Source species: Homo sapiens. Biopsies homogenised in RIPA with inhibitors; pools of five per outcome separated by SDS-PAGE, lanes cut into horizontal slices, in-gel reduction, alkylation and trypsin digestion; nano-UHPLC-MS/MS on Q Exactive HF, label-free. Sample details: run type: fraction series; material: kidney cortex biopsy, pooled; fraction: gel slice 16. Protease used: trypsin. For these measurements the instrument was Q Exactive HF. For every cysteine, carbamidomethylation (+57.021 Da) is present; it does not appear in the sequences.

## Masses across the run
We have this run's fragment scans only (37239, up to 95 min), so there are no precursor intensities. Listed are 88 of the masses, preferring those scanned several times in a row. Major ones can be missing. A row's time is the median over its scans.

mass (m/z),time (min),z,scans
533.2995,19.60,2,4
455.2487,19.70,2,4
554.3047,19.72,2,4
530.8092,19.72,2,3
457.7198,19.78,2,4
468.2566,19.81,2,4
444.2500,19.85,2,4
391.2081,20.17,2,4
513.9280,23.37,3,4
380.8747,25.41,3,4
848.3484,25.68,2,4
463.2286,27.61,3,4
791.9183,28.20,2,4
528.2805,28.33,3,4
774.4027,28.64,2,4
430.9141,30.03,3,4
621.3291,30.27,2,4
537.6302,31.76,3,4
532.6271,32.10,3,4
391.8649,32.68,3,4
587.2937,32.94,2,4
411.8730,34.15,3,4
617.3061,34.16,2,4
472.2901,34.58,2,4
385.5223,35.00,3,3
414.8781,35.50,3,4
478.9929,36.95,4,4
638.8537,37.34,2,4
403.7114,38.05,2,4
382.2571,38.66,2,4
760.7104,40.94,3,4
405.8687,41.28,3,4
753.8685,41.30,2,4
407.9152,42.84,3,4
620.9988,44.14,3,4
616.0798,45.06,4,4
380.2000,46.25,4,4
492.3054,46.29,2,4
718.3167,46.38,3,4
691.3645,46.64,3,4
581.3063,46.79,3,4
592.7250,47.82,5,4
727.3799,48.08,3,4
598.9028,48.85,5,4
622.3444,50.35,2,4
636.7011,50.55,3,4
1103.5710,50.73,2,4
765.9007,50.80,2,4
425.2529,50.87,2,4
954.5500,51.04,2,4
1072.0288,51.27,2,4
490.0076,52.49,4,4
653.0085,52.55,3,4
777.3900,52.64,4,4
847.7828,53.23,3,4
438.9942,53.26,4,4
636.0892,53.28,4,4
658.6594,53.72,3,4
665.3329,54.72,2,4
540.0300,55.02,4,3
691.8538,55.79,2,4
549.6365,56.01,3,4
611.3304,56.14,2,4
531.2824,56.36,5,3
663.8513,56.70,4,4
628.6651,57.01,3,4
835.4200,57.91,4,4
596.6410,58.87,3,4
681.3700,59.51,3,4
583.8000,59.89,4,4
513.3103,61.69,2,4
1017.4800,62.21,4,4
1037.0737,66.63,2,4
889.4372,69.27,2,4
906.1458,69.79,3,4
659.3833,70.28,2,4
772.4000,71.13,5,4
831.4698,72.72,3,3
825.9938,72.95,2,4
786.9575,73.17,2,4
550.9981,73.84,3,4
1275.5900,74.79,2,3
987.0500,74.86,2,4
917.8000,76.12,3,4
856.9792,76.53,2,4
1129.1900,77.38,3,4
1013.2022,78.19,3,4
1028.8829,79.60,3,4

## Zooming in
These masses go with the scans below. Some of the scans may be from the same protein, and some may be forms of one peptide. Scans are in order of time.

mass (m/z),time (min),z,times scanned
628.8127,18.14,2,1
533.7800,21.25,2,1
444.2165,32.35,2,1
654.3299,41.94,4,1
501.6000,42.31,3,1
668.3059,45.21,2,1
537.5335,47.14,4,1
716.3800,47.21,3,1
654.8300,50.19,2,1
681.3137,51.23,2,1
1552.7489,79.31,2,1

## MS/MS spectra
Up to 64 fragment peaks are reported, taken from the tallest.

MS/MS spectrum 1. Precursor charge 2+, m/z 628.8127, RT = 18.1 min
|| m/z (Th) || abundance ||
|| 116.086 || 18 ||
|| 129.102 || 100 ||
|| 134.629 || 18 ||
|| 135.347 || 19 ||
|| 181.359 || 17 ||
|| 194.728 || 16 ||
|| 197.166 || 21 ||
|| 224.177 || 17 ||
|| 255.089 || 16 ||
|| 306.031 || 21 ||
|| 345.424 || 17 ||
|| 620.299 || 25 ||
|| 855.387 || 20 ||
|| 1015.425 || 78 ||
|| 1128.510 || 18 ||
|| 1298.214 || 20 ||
Suggested sequence: KICAQHEQSR - tentative
From: Platelet-activating factor acetylhydrolase 2, cytoplasmic (PAFAH2, Q99487), if the peptide is right
What each peak is: [(1015.43, "y8+"), (620.30, "p-NH3++"), (1128.51, "y9+"), (224.18, "b2-H2O+")]

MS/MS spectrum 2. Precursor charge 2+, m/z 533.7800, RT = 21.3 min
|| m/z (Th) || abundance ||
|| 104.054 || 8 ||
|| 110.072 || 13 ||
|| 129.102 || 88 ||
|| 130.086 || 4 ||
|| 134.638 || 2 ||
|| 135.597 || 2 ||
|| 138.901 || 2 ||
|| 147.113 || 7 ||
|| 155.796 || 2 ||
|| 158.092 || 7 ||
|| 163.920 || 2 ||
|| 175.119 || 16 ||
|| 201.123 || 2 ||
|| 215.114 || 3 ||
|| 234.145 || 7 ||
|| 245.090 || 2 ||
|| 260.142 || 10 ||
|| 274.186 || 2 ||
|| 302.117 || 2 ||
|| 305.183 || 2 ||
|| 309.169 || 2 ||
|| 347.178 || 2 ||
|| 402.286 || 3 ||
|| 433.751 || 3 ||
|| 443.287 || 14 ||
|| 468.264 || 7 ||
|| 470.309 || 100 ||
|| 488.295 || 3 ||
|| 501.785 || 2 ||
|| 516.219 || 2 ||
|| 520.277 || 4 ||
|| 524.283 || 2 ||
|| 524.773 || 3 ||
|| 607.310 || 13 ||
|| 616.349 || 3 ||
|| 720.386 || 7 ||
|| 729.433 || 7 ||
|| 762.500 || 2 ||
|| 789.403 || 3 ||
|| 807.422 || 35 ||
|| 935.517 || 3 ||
Suggested sequence: MKSLSSQASK - firm
From: Fructosamine-3-kinase (FN3K, Q9H479)
What each peak is: [(129.10, "y1-H2O+"), (807.42, "y8+"), (607.31, "y6+"), (260.14, "b2+"), (104.05, "imm(M)"), (234.15, "y2+"), (468.26, "y9++"), (720.39, "y7+"), (147.11, "y1+"), (130.09, "y1-NH3+"), (520.28, "y5+"), (935.52, "y9+"), (524.77, "p-H2O++"), (789.40, "y8-H2O+"), (305.18, "y3+"), (347.18, "b3+")]

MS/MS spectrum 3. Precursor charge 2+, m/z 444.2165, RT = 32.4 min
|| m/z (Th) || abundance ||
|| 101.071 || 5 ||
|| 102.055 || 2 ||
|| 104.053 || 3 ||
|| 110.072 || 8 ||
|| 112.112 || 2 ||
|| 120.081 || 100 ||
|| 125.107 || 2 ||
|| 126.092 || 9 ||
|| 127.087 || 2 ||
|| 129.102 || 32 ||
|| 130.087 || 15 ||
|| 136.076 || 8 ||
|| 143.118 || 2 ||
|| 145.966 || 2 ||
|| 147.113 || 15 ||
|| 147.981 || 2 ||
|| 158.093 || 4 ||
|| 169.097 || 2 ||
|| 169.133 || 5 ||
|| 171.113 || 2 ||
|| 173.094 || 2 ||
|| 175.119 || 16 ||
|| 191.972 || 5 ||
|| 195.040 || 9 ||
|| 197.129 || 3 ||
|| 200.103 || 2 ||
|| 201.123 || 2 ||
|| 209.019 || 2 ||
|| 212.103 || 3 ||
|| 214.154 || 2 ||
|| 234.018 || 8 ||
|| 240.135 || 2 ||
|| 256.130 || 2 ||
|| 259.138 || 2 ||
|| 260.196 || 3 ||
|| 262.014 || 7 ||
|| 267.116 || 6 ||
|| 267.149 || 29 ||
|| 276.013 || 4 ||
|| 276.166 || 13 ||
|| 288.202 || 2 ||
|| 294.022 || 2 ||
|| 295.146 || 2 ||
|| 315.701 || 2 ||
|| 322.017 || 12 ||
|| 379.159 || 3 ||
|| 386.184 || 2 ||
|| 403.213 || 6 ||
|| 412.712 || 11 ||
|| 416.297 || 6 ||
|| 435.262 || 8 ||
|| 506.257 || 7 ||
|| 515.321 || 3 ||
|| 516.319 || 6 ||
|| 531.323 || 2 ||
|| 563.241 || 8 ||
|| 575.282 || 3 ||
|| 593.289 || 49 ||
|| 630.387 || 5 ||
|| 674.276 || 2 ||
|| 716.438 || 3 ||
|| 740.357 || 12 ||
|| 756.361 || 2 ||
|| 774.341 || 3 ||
Suggested sequence: FFSTETR - firm
From: Platelet-activating factor acetylhydrolase 2, cytoplasmic (PAFAH2, Q99487)
What each peak is: [(120.08, "imm(F)"), (593.29, "y5+"), (267.15, "a2+"), (175.12, "y1+"), (276.17, "y2+"), (740.36, "y6+"), (506.26, "y4+"), (158.09, "y1-NH3+"), (575.28, "y5-H2O+"), (295.15, "b2+"), (102.06, "imm(E)"), (259.14, "y2-NH3+")]

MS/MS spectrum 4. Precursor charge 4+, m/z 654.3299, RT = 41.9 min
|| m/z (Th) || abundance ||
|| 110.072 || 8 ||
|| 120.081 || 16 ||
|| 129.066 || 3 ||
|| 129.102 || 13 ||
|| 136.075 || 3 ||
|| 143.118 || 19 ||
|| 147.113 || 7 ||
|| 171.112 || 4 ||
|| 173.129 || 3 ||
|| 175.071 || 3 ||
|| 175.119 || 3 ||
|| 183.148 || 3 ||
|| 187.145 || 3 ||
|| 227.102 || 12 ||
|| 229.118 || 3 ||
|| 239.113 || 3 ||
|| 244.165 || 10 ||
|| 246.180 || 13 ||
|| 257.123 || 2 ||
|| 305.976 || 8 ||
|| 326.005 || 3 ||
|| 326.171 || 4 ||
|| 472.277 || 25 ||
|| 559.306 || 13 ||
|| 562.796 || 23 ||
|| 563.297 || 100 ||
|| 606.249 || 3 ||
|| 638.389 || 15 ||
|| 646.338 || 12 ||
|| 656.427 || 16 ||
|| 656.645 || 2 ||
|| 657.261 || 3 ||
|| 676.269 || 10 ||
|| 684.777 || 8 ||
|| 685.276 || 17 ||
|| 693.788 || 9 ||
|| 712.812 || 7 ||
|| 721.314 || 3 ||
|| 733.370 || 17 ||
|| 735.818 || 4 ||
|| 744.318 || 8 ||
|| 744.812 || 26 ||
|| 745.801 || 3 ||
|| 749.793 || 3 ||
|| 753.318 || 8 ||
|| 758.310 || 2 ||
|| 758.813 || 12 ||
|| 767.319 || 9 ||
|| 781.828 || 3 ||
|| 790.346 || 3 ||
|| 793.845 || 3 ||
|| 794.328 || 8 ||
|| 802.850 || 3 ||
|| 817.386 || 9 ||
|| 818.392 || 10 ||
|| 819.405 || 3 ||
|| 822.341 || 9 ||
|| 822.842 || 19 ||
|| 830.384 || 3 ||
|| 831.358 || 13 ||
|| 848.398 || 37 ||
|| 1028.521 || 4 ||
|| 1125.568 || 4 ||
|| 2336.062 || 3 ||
Suggested sequence: QQRAAVGVSMAHFSVSDALMSPPPK as its M+3 isotope - tentative; alternatively GDPDRPEDQVLM[+15.9949]RSLRDFNIPK - speculative
The fragments do not clearly separate these candidates.
From: Death-inducer obliterator 1 (DIDO1, Q9BTC0), if the peptide is right
What each peak is for the first candidate: [(120.08, "imm(F)"), (129.10, "y1-H2O+"), (244.17, "y2+"), (110.07, "imm(H)"), (147.11, "y1+"), (171.11, "y3++"), (1028.52, "b10+"), (239.11, "b2-H2O+"), (257.12, "b2+")]

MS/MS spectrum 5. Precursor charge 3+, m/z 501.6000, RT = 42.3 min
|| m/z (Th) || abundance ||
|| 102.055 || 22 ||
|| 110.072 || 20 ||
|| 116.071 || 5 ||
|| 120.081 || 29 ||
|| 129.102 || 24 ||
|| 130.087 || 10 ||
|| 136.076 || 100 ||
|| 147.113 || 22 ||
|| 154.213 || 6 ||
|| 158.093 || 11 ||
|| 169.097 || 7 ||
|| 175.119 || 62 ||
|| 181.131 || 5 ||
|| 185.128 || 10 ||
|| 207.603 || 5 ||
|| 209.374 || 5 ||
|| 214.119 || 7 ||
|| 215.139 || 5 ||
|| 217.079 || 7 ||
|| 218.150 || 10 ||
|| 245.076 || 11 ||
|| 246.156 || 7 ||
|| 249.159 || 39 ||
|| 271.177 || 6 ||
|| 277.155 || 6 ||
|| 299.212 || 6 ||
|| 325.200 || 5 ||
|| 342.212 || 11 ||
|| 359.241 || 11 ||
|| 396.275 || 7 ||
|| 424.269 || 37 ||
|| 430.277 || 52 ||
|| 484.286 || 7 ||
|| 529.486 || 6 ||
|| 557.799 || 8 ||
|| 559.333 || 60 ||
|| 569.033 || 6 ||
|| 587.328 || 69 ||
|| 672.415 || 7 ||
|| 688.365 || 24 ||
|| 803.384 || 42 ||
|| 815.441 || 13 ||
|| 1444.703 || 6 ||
Suggested sequence: RPAVYIDEEALAR - good
From: Laforin (EPM2A, O95278)
What each peak is: [(136.08, "imm(Y)"), (587.33, "b5+"), (175.12, "y1+"), (559.33, "a5+"), (430.28, "y4+"), (803.38, "y7+"), (249.16, "int(YI-CO)"), (424.27, "b4+"), (688.37, "y6+"), (102.06, "imm(E)"), (815.44, "b7+"), (158.09, "y1-NH3+"), (245.08, "int(DE)"), (342.21, "y3-NH3+"), (359.24, "y3+"), (185.13, "int(AL)"), (396.28, "a4+"), (246.16, "y2+"), (169.10, "int(PA)"), (277.16, "int(YI)"), (325.20, "b3+")]

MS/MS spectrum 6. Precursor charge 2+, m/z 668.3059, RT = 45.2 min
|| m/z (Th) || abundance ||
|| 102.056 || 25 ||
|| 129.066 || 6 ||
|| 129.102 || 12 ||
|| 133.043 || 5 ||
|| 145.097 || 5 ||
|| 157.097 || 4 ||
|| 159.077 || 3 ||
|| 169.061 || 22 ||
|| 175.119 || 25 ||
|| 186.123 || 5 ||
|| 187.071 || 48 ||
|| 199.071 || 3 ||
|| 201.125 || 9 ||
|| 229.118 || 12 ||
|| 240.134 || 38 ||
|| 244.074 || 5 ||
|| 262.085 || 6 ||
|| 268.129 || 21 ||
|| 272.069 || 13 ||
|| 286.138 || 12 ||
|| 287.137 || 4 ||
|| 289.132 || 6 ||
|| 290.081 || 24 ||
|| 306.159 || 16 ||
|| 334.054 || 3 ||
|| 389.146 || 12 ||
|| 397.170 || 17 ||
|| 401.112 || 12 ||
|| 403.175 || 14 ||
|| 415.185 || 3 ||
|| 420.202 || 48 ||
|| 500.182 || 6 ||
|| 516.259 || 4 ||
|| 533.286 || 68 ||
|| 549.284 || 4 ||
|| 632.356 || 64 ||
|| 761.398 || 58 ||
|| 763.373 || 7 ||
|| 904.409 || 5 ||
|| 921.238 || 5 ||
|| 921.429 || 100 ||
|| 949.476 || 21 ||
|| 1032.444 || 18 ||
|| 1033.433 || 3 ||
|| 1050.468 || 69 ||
Suggested sequence: EGVECEVINMR - firm
From: Pyruvate dehydrogenase E1 component subunit beta, mitochondrial (PDHB, P11177)
What each peak is: [(921.43, "y7+"), (1050.47, "y8+"), (533.29, "y4+"), (632.36, "y5+"), (761.40, "y6+"), (187.07, "b2+"), (420.20, "y3+"), (102.06, "a1+"), (175.12, "y1+"), (290.08, "int(EC)"), (169.06, "b2-H2O+"), (268.13, "b3-H2O+"), (397.17, "b4-H2O+"), (306.16, "y2+"), (403.18, "y3-NH3+"), (272.07, "int(EC-H2O)"), (389.15, "int(VEC)"), (129.10, "int(GV-CO)"), (229.12, "int(VE)"), (286.14, "b3+"), (201.13, "int(VE-CO)"), (262.09, "int(EC-CO)"), (289.13, "y2-NH3+"), (904.41, "y7-NH3+"), (133.04, "imm(C(cam))"), (157.10, "int(GV)"), (516.26, "y4-NH3+"), (159.08, "a2+"), (415.19, "b4+")]

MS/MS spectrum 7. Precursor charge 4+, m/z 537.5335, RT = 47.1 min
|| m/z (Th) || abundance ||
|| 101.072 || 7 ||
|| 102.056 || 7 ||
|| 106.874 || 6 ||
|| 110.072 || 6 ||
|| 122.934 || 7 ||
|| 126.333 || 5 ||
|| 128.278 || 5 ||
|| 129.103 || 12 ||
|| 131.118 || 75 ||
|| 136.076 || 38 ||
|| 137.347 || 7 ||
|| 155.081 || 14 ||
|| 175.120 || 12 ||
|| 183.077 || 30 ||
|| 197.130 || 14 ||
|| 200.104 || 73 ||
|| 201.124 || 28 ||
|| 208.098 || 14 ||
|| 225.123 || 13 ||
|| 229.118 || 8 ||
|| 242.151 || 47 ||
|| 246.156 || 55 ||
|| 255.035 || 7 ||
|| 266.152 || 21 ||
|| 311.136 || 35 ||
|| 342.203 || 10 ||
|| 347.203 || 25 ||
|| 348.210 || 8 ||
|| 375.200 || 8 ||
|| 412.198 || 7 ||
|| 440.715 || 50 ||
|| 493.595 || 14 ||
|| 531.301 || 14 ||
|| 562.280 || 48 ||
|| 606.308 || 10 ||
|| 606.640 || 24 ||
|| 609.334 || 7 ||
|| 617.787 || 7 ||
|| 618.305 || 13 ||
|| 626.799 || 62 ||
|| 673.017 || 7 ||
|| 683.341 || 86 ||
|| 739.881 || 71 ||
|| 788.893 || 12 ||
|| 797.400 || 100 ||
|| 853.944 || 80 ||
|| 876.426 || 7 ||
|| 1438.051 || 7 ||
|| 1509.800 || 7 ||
Suggested sequence: LQAQLDLIEKDYADREAR - firm
From: Fructosamine-3-kinase (FN3K, Q9H479)
What each peak is: [(797.40, "y13++"), (683.34, "y11++"), (853.94, "y14++"), (200.10, "int(QA)"), (739.88, "y12++"), (626.80, "y10++"), (246.16, "y2+"), (440.72, "y7++"), (562.28, "y9++"), (242.15, "b2+"), (136.08, "imm(Y)"), (201.12, "int(LD-CO)"), (266.15, "y4++"), (531.30, "y4+"), (493.60, "y12+++"), (225.12, "b2-NH3+"), (175.12, "y1+"), (788.89, "y13-NH3++"), (342.20, "int(LDL)"), (375.20, "y3+"), (229.12, "int(LD)"), (101.07, "imm(Q)"), (102.06, "imm(E)"), (617.79, "y10-H2O++")]

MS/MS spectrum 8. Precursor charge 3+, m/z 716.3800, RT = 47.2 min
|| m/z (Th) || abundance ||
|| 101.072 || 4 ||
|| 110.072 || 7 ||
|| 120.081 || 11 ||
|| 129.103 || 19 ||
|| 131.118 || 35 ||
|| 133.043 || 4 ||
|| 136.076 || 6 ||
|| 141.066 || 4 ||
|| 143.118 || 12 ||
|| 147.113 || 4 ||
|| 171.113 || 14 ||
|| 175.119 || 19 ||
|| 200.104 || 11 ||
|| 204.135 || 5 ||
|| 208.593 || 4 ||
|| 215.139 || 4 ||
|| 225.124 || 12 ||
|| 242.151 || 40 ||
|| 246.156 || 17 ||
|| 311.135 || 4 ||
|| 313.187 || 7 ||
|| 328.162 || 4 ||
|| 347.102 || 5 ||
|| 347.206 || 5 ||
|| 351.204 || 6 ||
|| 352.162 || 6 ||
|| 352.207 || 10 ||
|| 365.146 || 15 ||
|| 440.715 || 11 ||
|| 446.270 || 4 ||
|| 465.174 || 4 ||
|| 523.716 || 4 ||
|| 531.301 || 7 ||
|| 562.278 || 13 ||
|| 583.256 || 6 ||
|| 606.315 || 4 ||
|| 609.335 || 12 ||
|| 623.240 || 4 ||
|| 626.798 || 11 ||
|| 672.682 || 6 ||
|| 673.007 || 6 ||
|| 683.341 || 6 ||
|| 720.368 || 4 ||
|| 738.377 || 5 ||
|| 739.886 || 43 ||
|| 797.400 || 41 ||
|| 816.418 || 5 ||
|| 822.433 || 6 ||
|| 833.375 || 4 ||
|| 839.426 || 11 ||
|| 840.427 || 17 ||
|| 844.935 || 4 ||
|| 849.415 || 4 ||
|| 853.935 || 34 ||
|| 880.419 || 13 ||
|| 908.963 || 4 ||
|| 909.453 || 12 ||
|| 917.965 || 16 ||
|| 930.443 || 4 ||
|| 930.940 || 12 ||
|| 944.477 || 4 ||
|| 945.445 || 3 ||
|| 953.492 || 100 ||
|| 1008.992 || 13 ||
The same neutral mass as scan 7, in a different charge state and at about the same time. Shared peaks include scan 7's y4+, y7++, y9++, y10++, y11++, y12++, y13++ and y14++.
Suggested sequence: LQAQLDLIEKDYADREAR - good
From: Fructosamine-3-kinase (FN3K, Q9H479)
What each peak is: [(953.49, "y16++"), (739.89, "y12++"), (797.40, "y13++"), (242.15, "b2+"), (853.94, "y14++"), (175.12, "y1+"), (246.16, "y2+"), (917.97, "y15++"), (562.28, "y9++"), (1008.99, "y17-NH3++"), (880.42, "y7+"), (225.12, "b2-NH3+"), (909.45, "y15-NH3++"), (440.72, "y7++"), (200.10, "int(QA)"), (626.80, "y10++"), (531.30, "y4+"), (313.19, "b3+"), (683.34, "y11++"), (136.08, "imm(Y)"), (908.96, "y15-H2O++"), (944.48, "y16-H2O++"), (101.07, "imm(Q)"), (844.94, "y14-H2O++"), (328.16, "int(QAQ)")]
Probably mixed in: VADPDHDHTGFLTEYVATR (3+), giving b2+ 171.11, y3+ 347.21, y4+ 446.27, y5+ 609.34, y6+ 738.38, y7+ 839.43

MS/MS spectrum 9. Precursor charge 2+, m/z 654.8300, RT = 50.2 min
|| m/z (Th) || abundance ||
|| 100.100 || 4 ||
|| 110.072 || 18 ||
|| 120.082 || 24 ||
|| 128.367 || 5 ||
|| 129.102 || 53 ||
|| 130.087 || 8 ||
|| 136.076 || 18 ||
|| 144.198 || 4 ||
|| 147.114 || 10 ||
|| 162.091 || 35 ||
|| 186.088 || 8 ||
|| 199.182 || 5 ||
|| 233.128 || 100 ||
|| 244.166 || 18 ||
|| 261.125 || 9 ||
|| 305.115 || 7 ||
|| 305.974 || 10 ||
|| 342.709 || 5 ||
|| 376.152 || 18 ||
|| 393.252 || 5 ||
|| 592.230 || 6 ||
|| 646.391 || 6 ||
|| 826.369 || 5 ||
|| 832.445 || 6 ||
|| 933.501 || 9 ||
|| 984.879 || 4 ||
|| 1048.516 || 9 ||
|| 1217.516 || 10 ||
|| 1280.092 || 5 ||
Suggested sequence: [+26.0157]-AYDTDAGPVFVK - good
From: Fructosamine-3-kinase (FN3K, Q9H479)
What each peak is: [(233.13, "a2+"), (129.10, "y1-H2O+"), (120.08, "imm(F)"), (136.08, "imm(Y)"), (376.15, "b3+"), (147.11, "y1+"), (1048.52, "y10+"), (261.13, "b2+"), (933.50, "y9+"), (130.09, "y1-NH3+"), (832.45, "y8+"), (646.39, "y6+"), (592.23, "b5+"), (393.25, "y3+")]

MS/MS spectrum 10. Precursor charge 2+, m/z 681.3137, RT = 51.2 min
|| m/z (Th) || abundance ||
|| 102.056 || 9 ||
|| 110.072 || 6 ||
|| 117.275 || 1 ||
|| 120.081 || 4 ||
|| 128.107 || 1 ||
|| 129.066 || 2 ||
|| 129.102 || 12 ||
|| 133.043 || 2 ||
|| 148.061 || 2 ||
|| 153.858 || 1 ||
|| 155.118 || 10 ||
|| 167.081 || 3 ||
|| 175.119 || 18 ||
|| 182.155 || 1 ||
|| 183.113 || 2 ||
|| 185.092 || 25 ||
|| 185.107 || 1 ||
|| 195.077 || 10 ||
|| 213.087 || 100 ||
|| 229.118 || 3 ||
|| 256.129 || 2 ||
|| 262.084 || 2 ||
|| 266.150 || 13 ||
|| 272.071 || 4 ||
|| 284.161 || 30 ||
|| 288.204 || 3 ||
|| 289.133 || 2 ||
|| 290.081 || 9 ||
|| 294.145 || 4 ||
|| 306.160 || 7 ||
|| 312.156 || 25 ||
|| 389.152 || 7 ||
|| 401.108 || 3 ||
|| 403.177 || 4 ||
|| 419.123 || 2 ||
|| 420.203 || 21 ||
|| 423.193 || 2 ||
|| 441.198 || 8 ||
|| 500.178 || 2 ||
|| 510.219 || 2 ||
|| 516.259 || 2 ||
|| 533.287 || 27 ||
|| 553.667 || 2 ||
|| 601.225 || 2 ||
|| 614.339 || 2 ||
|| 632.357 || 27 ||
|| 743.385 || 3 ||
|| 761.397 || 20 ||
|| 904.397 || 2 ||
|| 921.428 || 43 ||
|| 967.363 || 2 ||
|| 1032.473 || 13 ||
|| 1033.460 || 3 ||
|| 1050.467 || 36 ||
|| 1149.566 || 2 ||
Compared with scan 6, the neutral mass is about 26.02 Da heavier. The peaks in common include that scan's y1+, y2+, y3+, y4+, y5+, y6+, y7+ and y8+. Shifted by that mass: that scan's b2+ to 213.09, b3+ to 312.16, b4+ to 441.20.
Suggested sequence: [+26.0157]-EGVECEVINMR - good
From: Pyruvate dehydrogenase E1 component subunit beta, mitochondrial (PDHB, P11177)
What each peak is: [(213.09, "b2+"), (921.43, "y7+"), (1050.47, "y8+"), (284.16, "a3+"), (533.29, "y4+"), (632.36, "y5+"), (185.09, "a2+"), (312.16, "b3+"), (420.20, "y3+"), (761.40, "y6+"), (175.12, "y1+"), (195.08, "b2-H2O+"), (290.08, "int(EC)"), (102.06, "imm(E)"), (441.20, "b4+"), (306.16, "y2+"), (389.15, "int(VEC)"), (294.15, "b3-H2O+"), (403.18, "y3-NH3+"), (272.07, "int(EC-H2O)"), (229.12, "int(VE)"), (743.39, "y6-H2O+"), (904.40, "y7-NH3+"), (289.13, "y2-NH3+"), (419.12, "int(ECE)"), (133.04, "imm(C(cam))"), (601.23, "b5+"), (262.08, "int(EC-CO)"), (516.26, "y4-NH3+")]

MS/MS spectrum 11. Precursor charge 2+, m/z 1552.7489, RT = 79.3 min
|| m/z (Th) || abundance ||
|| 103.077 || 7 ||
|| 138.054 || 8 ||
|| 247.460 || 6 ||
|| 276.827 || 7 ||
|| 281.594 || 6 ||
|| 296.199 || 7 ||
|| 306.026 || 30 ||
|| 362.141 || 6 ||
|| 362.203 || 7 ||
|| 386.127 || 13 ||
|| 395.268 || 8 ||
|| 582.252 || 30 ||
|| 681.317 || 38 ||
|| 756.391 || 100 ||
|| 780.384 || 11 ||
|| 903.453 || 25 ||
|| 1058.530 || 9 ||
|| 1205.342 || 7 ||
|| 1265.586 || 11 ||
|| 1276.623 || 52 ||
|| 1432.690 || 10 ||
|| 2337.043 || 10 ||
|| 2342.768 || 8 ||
Suggested sequence: [+42.0106]-DNNPVVVLENELMYGVPFEFPPEAQSK - speculative
From: Pyruvate dehydrogenase E1 component subunit beta, mitochondrial (PDHB, P11177), if the peptide is right
What each peak is: [(756.39, "y7+"), (1276.62, "y11+"), (681.32, "b6+"), (582.25, "b5+"), (903.45, "y8+"), (386.13, "b3+"), (780.38, "b7+"), (1265.59, "b11+"), (1432.69, "y13+"), (362.20, "y3+")]

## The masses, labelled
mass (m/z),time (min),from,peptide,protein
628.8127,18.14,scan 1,KICAQHEQSR (uncertain),"PAFAH2, if the peptide is right"
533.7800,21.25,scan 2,MKSLSSQASK,FN3K
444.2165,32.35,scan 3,FFSTETR,PAFAH2
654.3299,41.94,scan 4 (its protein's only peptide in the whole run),QQRAAVGVSMAHFSVSDALMSPPPK as its M+3 isotope (uncertain),"DIDO1, if the peptide is right (rests on one peptide)"
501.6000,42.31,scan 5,RPAVYIDEEALAR,EPM2A
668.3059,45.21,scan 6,EGVECEVINMR,PDHB
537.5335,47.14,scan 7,LQAQLDLIEKDYADREAR,FN3K
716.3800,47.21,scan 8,LQAQLDLIEKDYADREAR,FN3K
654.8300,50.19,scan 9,[+26.0157]-AYDTDAGPVFVK,FN3K
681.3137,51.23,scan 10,[+26.0157]-EGVECEVINMR,PDHB
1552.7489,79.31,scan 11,[+42.0106]-DNNPVVVLENELMYGVPFEFPPEAQSK (only a guess),"PDHB, if the peptide is right"

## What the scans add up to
- Scans 2, 7, 8 and 9: 3 peptides of Fructosamine-3-kinase (FN3K, Q9H479). These scans cover residues 30-41, 93-102 and 173-190 of its 309 residues.